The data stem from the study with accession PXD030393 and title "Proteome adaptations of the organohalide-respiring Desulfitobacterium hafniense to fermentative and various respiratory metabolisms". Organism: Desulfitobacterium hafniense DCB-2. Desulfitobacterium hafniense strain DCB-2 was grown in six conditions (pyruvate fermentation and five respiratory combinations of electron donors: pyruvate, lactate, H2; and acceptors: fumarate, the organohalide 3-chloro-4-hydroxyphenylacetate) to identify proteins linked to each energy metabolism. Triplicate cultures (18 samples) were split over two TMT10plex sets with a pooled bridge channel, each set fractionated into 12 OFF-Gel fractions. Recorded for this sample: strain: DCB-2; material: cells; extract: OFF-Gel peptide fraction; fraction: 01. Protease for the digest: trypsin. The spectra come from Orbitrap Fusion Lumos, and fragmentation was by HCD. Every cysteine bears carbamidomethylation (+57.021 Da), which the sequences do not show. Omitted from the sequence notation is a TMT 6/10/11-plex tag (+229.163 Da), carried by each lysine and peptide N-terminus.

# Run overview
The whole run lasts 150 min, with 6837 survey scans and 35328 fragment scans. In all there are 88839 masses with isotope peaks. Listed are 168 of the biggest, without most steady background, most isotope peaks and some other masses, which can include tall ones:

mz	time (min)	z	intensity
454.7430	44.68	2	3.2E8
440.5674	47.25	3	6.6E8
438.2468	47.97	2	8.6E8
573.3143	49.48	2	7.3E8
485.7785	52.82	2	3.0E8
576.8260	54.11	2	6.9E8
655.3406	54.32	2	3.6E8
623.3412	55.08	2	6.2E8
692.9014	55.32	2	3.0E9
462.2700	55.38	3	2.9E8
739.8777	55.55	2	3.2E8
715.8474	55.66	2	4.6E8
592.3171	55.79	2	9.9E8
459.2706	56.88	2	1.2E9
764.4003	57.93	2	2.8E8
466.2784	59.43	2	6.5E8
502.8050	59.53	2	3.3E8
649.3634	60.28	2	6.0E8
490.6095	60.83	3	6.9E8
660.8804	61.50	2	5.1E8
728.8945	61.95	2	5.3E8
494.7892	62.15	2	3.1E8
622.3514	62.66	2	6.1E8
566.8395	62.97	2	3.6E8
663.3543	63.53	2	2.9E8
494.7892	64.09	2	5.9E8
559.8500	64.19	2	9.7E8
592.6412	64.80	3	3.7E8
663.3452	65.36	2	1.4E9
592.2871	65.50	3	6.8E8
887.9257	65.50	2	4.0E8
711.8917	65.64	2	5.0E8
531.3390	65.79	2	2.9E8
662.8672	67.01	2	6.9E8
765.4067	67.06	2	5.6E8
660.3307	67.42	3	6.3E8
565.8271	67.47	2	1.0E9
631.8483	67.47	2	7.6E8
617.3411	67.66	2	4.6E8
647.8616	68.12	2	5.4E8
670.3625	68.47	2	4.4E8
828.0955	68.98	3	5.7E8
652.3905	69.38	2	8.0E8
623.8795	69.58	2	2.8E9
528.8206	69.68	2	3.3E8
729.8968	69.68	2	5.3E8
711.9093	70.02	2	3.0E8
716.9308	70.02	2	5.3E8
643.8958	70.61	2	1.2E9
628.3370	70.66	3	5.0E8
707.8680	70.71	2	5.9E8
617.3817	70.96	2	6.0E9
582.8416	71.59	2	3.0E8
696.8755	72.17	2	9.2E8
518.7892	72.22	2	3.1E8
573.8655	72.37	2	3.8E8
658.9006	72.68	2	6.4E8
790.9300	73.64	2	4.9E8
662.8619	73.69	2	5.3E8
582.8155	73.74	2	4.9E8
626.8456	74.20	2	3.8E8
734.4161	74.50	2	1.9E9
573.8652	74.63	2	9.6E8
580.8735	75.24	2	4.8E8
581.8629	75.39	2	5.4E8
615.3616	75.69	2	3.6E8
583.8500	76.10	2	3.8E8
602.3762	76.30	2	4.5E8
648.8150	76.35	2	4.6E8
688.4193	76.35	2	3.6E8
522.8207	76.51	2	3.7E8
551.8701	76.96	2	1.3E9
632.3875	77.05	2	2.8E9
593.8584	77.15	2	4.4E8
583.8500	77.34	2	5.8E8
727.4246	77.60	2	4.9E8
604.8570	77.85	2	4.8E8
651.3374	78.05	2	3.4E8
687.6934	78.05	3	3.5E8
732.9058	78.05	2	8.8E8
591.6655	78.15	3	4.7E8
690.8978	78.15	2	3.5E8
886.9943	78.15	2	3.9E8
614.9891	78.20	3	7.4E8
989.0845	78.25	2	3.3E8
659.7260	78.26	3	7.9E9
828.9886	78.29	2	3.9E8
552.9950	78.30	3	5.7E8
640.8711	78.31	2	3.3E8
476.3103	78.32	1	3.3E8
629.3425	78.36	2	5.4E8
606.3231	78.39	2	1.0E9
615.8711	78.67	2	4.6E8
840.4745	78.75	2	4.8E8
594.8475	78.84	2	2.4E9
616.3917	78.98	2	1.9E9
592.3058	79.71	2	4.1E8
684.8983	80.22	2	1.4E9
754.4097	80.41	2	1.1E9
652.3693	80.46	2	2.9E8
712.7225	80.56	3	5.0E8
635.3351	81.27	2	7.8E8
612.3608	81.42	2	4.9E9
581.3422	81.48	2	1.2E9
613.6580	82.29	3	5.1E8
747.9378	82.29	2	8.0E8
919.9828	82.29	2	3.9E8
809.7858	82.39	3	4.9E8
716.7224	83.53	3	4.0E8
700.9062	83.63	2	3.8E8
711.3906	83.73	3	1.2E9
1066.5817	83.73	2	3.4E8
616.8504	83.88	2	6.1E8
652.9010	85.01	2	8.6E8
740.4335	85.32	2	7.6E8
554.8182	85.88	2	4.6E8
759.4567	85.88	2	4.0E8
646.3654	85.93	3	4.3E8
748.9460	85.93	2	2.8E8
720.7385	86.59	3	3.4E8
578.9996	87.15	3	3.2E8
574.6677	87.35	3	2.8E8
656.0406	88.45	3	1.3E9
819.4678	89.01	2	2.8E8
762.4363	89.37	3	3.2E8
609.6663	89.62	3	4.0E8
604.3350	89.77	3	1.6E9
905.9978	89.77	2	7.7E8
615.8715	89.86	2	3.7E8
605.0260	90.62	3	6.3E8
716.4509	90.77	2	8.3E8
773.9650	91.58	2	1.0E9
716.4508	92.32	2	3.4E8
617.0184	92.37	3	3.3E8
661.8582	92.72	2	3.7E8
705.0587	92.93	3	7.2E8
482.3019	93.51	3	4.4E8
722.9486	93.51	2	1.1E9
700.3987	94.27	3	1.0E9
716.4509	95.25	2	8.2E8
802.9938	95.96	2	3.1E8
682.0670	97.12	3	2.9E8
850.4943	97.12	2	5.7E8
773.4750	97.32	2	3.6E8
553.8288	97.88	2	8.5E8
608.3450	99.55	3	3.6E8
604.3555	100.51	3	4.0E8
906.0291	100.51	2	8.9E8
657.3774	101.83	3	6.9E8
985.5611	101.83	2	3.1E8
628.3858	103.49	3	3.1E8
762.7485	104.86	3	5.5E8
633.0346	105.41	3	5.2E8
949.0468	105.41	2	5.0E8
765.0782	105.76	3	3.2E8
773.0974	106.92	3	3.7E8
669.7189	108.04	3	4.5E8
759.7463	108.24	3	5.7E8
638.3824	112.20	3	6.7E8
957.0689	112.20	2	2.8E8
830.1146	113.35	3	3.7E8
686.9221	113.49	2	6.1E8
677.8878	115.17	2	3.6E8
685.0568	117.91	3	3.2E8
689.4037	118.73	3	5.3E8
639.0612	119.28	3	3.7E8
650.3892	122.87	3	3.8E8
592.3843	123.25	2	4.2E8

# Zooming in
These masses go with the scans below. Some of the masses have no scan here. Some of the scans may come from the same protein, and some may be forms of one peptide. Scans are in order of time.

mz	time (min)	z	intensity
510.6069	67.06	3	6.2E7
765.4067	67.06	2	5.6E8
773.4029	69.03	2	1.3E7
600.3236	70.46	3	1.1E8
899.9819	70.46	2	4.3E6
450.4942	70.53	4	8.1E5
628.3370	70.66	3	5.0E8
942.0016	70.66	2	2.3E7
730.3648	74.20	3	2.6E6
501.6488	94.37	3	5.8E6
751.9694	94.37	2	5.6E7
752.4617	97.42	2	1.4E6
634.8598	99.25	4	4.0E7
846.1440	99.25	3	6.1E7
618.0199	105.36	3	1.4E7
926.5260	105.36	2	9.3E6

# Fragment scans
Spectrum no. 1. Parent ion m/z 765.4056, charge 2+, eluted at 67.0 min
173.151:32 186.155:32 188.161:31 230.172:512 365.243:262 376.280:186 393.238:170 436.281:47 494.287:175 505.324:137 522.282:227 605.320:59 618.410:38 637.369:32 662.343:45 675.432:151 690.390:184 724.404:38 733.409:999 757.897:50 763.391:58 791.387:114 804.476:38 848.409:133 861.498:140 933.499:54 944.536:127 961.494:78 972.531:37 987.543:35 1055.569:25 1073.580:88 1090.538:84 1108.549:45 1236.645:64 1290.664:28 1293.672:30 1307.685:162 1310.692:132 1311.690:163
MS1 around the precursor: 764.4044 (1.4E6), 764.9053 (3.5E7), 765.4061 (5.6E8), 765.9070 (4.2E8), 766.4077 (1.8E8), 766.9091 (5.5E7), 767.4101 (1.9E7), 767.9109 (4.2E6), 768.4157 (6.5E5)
Top hit: YEM(+15.99)GEGIEK
Confidence: confident
From: Elongation factor Ts (tsf, B8FRG4)
Explained peaks: intact tag (230.172) | a1 (365.243) | y1 (376.280) | b1 (393.238) | a2 (494.287) | y2 (505.324) | b2 (522.282) | b3-CH4SO (605.320) | y3 (618.410) | b4-CH4SO (662.343) | y4 (675.432) | prec-CH4SO(2+) (733.409) | b5-CH4SO (791.387) | y5 (804.476) | b6-CH4SO (848.409) | y6 (861.498) | y7-CH4SO (944.536) | b7-CH4SO (961.494) | y8-CH4SO (1073.580) | b8-CH4SO (1090.538)

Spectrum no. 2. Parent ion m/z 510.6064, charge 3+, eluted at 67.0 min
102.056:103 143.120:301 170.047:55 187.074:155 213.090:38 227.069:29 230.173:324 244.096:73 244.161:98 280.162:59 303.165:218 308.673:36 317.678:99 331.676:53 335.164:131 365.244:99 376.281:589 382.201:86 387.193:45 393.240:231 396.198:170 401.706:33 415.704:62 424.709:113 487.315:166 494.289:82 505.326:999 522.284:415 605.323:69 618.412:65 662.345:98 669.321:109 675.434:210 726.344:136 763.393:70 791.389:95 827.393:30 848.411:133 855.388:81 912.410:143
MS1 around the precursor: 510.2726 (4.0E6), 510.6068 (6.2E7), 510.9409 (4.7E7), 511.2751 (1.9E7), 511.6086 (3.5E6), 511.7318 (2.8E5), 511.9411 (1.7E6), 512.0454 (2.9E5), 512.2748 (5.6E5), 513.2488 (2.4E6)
Same neutral mass as scan 1, in a different charge state and at about the same time. The peaks in common include scan 1's b1, b2, y1, y2, y3 and y4.
Top hit: YEM(+15.99)GEGIEK
Confidence: confident
From: Elongation factor Ts (tsf, B8FRG4)
Explained peaks: imm(E) (102.056) | int. GE (187.074) | intact tag (230.173) | int. GEG (244.096) | y2-H2O(2+) (244.161) | a1 (365.244) | y1 (376.281) | b1 (393.240) | y2-H2O (487.315) | a2 (494.289) | y2 (505.326) | b2 (522.284) | b3-CH4SO (605.323) | y3 (618.412) | b4-CH4SO (662.345) | b3 (669.321) | y4 (675.434) | b4 (726.344) | b5-CH4SO (791.389) | a5 (827.393) | b6-CH4SO (848.411) | b5 (855.388) | b6 (912.410)

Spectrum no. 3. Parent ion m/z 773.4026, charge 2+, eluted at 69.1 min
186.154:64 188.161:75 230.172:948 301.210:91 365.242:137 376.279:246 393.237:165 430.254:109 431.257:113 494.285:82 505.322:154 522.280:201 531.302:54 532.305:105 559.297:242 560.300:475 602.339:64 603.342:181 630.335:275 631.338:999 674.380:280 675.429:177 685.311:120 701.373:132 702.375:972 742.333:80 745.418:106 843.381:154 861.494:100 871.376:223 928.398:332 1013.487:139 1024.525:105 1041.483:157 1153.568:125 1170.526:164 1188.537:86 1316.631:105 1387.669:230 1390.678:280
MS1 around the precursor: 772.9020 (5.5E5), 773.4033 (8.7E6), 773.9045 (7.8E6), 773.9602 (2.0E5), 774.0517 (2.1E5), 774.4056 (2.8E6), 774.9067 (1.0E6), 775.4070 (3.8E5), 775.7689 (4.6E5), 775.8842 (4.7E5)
Relative to scan 2, the neutral mass is about 15.99 Da heavier. Recurring here: that scan's b1, b2, y1, y2 and y4. Moved by the same mass: scan 2's b3 to 685.311, b4 to 742.333, b5 to 871.376, b6 to 928.398.
Top hit: YEM(+31.99)GEGIEK
Confidence: probable
From: Elongation factor Ts (tsf, B8FRG4)
Explained peaks: intact tag (230.172) | a1 (365.242) | y1 (376.279) | b1 (393.237) | a2 (494.285) | y2 (505.322) | b2 (522.280) | y4 (675.429) | b3 (685.311) | b4 (742.333) | a5 (843.381) | y6 (861.494) | b5 (871.376) | b6 (928.398) | a7 (1013.487) | y7 (1024.525) | b7 (1041.483) | y8 (1153.568) | b8 (1170.526)

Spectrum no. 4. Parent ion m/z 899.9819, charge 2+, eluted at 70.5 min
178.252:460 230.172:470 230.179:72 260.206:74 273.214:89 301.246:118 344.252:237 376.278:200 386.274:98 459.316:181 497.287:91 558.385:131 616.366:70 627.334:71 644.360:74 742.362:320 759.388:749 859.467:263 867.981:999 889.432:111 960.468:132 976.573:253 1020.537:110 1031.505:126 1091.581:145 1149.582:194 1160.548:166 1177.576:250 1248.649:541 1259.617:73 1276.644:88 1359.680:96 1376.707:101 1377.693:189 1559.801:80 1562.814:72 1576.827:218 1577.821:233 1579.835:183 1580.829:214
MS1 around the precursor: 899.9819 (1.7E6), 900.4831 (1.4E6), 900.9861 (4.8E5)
Top hit: REEDFAAEVM(+15.99)K
Confidence: confident
From: Elongation factor Ts (tsf, B8FRG4)
Explained peaks: intact tag (230.172) | y1 (376.278) | b1 (386.274) | y2-CH4SO (459.316) | y3-CH4SO (558.385) | a3 (616.366) | b3-NH3 (627.334) | b3 (644.360) | b4-NH3 (742.362) | b4 (759.388) | prec-CH4SO(2+) (867.981) | b5-NH3 (889.432) | b6-NH3 (960.468) | y7-CH4SO (976.573) | b7-NH3 (1031.505) | a8 (1149.582) | b8-NH3 (1160.548) | b8 (1177.576) | a9 (1248.649) | b9-NH3 (1259.617) | b9 (1276.644) | b10-CH4SO (1359.680)

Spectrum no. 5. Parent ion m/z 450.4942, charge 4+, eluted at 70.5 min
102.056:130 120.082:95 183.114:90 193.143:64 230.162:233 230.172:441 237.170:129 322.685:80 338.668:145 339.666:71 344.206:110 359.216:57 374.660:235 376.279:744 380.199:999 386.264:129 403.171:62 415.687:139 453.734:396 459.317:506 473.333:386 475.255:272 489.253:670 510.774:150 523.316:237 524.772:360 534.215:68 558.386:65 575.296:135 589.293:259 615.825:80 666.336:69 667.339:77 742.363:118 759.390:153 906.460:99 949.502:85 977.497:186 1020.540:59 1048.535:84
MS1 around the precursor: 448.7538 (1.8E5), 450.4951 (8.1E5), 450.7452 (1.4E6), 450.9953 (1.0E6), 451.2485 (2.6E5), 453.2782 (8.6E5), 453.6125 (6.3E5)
Top hit: REEDFAAEVM(+15.99)K
Confidence: confident
From: Elongation factor Ts (tsf, B8FRG4)
Explained peaks: imm(E) (102.056) | imm(F) (120.082) | intact tag (230.172) | b3(2+) (322.685) | y1 (376.279) | b4(2+) (380.199) | b5(2+) (453.734) | y2-CH4SO (459.317) | b6(2+) (489.253) | y2 (523.316) | b7(2+) (524.772) | y3-CH4SO (558.386) | b8(2+) (589.293) | b4-NH3 (742.363) | b4 (759.390) | b5 (906.460) | a6 (949.502) | b6 (977.497) | a7 (1020.540) | b7 (1048.535)

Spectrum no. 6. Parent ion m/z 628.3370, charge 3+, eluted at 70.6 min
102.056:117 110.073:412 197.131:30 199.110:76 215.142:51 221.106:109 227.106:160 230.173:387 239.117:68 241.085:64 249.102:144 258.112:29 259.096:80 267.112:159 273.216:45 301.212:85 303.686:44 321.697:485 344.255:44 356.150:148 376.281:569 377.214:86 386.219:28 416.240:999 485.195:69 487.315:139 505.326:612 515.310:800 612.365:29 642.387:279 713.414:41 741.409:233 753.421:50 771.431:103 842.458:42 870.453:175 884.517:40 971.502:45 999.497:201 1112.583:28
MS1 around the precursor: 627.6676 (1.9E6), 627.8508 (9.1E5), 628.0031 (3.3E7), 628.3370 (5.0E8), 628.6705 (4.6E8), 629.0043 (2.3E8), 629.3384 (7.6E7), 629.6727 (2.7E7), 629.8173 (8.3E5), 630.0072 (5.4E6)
Top hit: ADVPEEELEHEK
Confidence: confident
From: Elongation factor Ts (tsf, B8FRG4)
Explained peaks: imm(E) (102.056) | imm(H) (110.073) | int. VP (197.131) | int. PE-CO (199.110) | int. PE (227.106) | intact tag (230.173) | int. EH-CO (239.117) | int. EE-H2O (241.085) | int. EH-H2O (249.102) | int. EE (259.096) | int. EH (267.112) | a1 (273.216) | b1 (301.212) | y3(2+) (321.697) | int. PEE (356.150) | y1 (376.281) | y4-H2O(2+) (377.214) | y4(2+) (386.219) | b2 (416.240) | int. PEEE (485.195) | a3 (487.315) | y2 (505.326) | b3 (515.310) | b4 (612.365) | y3 (642.387) | a5 (713.414) | b5 (741.409) | y4-H2O (753.421) | y4 (771.431) | a6 (842.458) | b6 (870.453) | y5 (884.517) | a7 (971.502) | b7 (999.497) | b8 (1112.583)

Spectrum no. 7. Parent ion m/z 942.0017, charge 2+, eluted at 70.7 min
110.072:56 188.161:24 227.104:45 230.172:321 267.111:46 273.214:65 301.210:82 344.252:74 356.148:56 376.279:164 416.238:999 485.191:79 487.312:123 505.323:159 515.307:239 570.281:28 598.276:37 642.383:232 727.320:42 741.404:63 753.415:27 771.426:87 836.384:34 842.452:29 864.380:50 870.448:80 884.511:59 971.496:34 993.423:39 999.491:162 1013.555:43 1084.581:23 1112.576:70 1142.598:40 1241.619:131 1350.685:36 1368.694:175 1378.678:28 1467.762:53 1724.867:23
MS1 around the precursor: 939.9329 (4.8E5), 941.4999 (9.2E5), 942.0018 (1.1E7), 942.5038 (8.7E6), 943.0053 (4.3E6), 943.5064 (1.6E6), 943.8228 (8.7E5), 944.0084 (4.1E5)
The same neutral mass as scan 6, at another charge and at about the same time. Recurring here: scan 6's b6, b7, b8, y1, y2, y3, y4 and y5.
Top hit: ADVPEEELEHEK
Confidence: confident
From: Elongation factor Ts (tsf, B8FRG4)
Explained peaks: imm(H) (110.072) | int. PE (227.104) | intact tag (230.172) | int. EH (267.111) | a1 (273.214) | b1 (301.210) | int. PEE (356.148) | y1 (376.279) | b2 (416.238) | int. PEEE (485.191) | a3 (487.312) | y2 (505.323) | b3 (515.307) | int. PEEEL (598.276) | y3 (642.383) | int. PEEELE (727.320) | b5 (741.404) | y4-H2O (753.415) | y4 (771.426) | a6 (842.452) | b6 (870.448) | y5 (884.511) | a7 (971.496) | b7 (999.491) | y6 (1013.555) | a8 (1084.581) | b8 (1112.576) | y7 (1142.598) | b9 (1241.619) | y9-H2O (1350.685) | y9 (1368.694) | b10 (1378.678) | y10 (1467.762)

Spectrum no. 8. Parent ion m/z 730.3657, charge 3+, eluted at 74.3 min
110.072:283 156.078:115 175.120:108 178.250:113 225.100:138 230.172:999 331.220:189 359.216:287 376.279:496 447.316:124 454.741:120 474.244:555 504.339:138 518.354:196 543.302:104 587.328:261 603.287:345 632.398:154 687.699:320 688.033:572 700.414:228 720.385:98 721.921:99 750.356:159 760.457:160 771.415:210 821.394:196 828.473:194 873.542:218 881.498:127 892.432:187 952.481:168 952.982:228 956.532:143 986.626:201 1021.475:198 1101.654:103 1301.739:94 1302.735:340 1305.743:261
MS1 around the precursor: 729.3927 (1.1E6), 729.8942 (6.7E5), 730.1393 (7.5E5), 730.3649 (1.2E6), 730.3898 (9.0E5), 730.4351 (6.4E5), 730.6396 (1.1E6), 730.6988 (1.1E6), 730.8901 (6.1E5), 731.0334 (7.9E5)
Top hit: EEDFAAEVM(+15.99)KEM(+15.99)NR
Confidence: confident
From: Elongation factor Ts (tsf, B8FRG4)
Explained peaks: y1 (175.120) | intact tag (230.172) | a1 (331.220) | b1 (359.216) | b3 (603.287) | b4 (750.356) | b5 (821.394) | b6 (892.432) | b7 (1021.475)

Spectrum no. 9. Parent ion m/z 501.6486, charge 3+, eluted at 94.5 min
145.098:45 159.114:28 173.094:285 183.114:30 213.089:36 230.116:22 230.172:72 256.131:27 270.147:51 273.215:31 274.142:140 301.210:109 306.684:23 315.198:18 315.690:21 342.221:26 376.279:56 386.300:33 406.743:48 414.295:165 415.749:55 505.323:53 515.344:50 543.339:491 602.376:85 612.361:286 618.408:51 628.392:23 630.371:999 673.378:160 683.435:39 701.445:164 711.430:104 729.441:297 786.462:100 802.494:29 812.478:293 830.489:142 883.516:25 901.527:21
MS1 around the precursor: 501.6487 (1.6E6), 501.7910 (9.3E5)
Top hit: TINDLVLEK
Confidence: probable
From: Elongation factor Ts (tsf, B8FRG4)
Explained peaks: intact tag (230.172) | y1 (376.279) | y2 (505.323) | y3 (618.408) | b4 (673.378) | b5 (786.462)

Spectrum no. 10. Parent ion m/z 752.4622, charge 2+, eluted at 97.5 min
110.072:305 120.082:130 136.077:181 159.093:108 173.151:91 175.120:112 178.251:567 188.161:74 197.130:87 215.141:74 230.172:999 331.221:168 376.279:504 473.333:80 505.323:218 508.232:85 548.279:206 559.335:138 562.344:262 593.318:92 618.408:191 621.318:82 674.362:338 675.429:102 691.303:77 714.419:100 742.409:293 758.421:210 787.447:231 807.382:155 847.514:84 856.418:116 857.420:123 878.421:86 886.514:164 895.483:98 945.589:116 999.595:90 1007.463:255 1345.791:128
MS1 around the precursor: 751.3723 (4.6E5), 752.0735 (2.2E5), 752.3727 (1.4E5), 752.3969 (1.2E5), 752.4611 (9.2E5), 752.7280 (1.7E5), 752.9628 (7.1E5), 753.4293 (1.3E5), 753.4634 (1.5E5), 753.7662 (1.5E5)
Compared with scan 9, this peptide measures about 0.99 Da heavier. The peaks in common include scan 9's y1, y2 and y3. Moved by the same mass: scan 9's b4 to 674.362, b5 to 787.447.
Top hit: TIN(+0.98)DLVLEK
Confidence: confident
From: Elongation factor Ts (tsf, B8FRG4)
Explained peaks: intact tag (230.172) | b1 (331.221) | y1 (376.279) | y2 (505.323) | b3 (559.335) | y3 (618.408) | b4 (674.362) | b5 (787.447) | b6 (886.514) | y6 (945.589) | b7 (999.595)

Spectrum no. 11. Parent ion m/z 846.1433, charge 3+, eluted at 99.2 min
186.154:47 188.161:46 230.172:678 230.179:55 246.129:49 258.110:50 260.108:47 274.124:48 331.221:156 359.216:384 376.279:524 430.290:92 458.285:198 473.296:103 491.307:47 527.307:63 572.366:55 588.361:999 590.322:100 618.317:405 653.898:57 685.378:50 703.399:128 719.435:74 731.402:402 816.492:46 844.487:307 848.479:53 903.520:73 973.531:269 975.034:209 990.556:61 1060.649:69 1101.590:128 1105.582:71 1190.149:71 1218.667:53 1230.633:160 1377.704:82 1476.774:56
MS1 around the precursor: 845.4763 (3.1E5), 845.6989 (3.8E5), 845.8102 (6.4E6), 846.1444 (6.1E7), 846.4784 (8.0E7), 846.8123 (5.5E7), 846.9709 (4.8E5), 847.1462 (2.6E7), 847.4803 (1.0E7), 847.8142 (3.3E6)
Top hit: EVCLLEQEFVKDPDK
Confidence: confident
From: Elongation factor Ts (tsf, B8FRG4)
Explained peaks: intact tag (230.172) | int. CL-CO (246.129) | int. EQ (258.110) | int. VC (260.108) | int. CL (274.124) | a1 (331.221) | b1 (359.216) | y1 (376.279) | a2 (430.290) | b2 (458.285) | y2-H2O (473.296) | y2 (491.307) | int. VKD (572.366) | y3 (588.361) | a3 (590.322) | b3 (618.317) | y7(2+) (653.898) | y4-H2O (685.378) | int. FVKD (719.435) | b4 (731.402) | a5 (816.492) | b5 (844.487) | y11(2+) (903.520) | b6 (973.531) | b12(2+) (975.034) | y5 (1060.649) | b7 (1101.590) | b8 (1230.633) | b9 (1377.704) | b10 (1476.774)

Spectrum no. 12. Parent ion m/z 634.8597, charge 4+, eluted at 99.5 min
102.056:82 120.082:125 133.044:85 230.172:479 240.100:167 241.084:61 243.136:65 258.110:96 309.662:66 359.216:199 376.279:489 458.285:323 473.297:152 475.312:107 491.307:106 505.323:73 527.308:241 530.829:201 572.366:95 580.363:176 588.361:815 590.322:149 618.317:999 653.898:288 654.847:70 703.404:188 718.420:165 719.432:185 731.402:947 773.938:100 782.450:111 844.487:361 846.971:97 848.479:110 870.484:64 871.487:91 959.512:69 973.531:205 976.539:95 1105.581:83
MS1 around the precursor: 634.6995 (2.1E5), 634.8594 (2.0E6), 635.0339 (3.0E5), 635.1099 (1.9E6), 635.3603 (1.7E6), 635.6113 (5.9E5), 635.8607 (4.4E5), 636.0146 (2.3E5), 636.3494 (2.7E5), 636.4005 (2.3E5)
The same neutral mass as scan 11, at another charge and at about the same time. Shared peaks include that scan's b3, b4, b5, b6, y1, y2, y3 and y7(2+).
Top hit: EVCLLEQEFVKDPDK
Confidence: confident
From: Elongation factor Ts (tsf, B8FRG4)
Explained peaks: imm(E) (102.056) | imm(F) (120.082) | imm(C(cam)) (133.044) | intact tag (230.172) | int. EQ-H2O (240.100) | int. LE (243.136) | int. EQ (258.110) | b1 (359.216) | y1 (376.279) | b2 (458.285) | y2-H2O (473.297) | y2 (491.307) | y5(2+) (530.829) | int. VKD (572.366) | y6(2+) (580.363) | y3 (588.361) | a3 (590.322) | b3 (618.317) | y7(2+) (653.898) | a4 (703.404) | y8(2+) (718.420) | int. FVKD (719.432) | b4 (731.402) | y9-NH3(2+) (773.938) | y9(2+) (782.450) | b5 (844.487) | y10(2+) (846.971) | b6 (973.531)

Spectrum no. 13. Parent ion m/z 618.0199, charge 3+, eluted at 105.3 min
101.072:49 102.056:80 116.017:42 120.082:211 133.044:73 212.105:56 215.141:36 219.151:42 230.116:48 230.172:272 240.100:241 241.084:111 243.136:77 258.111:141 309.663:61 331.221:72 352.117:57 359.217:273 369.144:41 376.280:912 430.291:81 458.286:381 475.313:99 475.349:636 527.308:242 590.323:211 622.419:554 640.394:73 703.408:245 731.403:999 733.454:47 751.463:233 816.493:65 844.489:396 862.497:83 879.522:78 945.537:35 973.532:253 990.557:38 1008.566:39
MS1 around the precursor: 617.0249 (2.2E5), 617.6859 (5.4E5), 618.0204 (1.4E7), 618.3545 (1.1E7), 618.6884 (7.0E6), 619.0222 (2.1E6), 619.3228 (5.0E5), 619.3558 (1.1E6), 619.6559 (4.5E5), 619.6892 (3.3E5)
Compared with scan 11, the neutral mass is about 684.37 Da lighter. Shared peaks include scan 11's b1, b2, b4, b5, b6 and y1.
Top hit: EVCLLEQEFVK
Confidence: confident
From: Elongation factor Ts (tsf, B8FRG4)
Explained peaks: imm(Q) (101.072) | imm(E) (102.056) | imm(F) (120.082) | imm(C(cam)) (133.044) | int. LE-CO (215.141) | int. EQ-CO (230.116) | intact tag (230.172) | int. EQ-H2O (240.100) | int. LE (243.136) | int. EQ (258.111) | a1 (331.221) | b1 (359.217) | y1 (376.280) | a2 (430.291) | b2 (458.286) | y2 (475.349) | a3 (590.323) | y3 (622.419) | a4 (703.408) | b4 (731.403) | y4-H2O (733.454) | y4 (751.463) | a5 (816.493) | b5 (844.489) | y5-NH3 (862.497) | y5 (879.522) | a6 (945.537) | b6 (973.532) | y6-H2O (990.557) | y6 (1008.566)

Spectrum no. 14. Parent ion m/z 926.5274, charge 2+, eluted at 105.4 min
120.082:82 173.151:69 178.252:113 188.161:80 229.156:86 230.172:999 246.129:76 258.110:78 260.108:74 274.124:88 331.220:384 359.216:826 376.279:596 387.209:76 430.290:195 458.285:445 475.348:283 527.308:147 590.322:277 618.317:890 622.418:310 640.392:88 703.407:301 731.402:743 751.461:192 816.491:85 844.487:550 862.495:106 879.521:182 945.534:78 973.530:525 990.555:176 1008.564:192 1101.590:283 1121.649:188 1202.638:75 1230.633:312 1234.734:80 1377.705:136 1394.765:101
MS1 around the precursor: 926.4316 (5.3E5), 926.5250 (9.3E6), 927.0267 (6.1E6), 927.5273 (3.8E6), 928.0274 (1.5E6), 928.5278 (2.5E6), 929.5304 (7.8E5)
The same neutral mass as scan 13, at another charge and at about the same time. Shared peaks include that scan's b5, b6, y1, y2, y3, y4, y5 and y6.
Top hit: EVCLLEQEFVK
Confidence: confident
From: Elongation factor Ts (tsf, B8FRG4)
Explained peaks: imm(F) (120.082) | intact tag (230.172) | int. CL-CO (246.129) | int. EQ (258.110) | int. VC (260.108) | int. CL (274.124) | a1 (331.220) | b1 (359.216) | y1 (376.279) | int. CLL (387.209) | a2 (430.290) | b2 (458.285) | y2 (475.348) | a3 (590.322) | b3 (618.317) | y3 (622.418) | a4 (703.407) | b4 (731.402) | y4 (751.461) | a5 (816.491) | b5 (844.487) | y5-NH3 (862.495) | y5 (879.521) | a6 (945.534) | b6 (973.530) | y6-H2O (990.555) | y6 (1008.564) | b7 (1101.590) | y7 (1121.649) | a8 (1202.638) | b8 (1230.633) | y8 (1234.734) | b9 (1377.705) | y9 (1394.765)

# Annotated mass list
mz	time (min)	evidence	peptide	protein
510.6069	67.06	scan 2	YEM(+15.99)GEGIEK	tsf
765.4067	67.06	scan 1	YEM(+15.99)GEGIEK	tsf
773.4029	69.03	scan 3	YEM(+31.99)GEGIEK	tsf
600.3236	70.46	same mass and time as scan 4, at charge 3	REEDFAAEVM(+15.99)K	tsf
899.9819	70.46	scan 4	REEDFAAEVM(+15.99)K	tsf
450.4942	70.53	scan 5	REEDFAAEVM(+15.99)K	tsf
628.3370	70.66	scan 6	ADVPEEELEHEK	tsf
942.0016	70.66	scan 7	ADVPEEELEHEK	tsf
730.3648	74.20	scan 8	EEDFAAEVM(+15.99)KEM(+15.99)NR	tsf
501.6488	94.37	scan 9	TINDLVLEK	tsf
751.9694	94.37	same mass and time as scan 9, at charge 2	TINDLVLEK	tsf
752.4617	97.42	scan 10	TIN(+0.98)DLVLEK	tsf
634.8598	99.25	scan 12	EVCLLEQEFVKDPDK	tsf
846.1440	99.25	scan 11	EVCLLEQEFVKDPDK	tsf
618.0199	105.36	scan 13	EVCLLEQEFVK	tsf
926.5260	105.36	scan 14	EVCLLEQEFVK	tsf

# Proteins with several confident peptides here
- Scans 1, 2, 3, 4, 5, 6, 7, 8, 9, 10, 11, 12, 13 and 14: 7 peptides of Elongation factor Ts (tsf, B8FRG4). These scans cover residues 113-124, 155-178 and 194-217 of its 217 residues.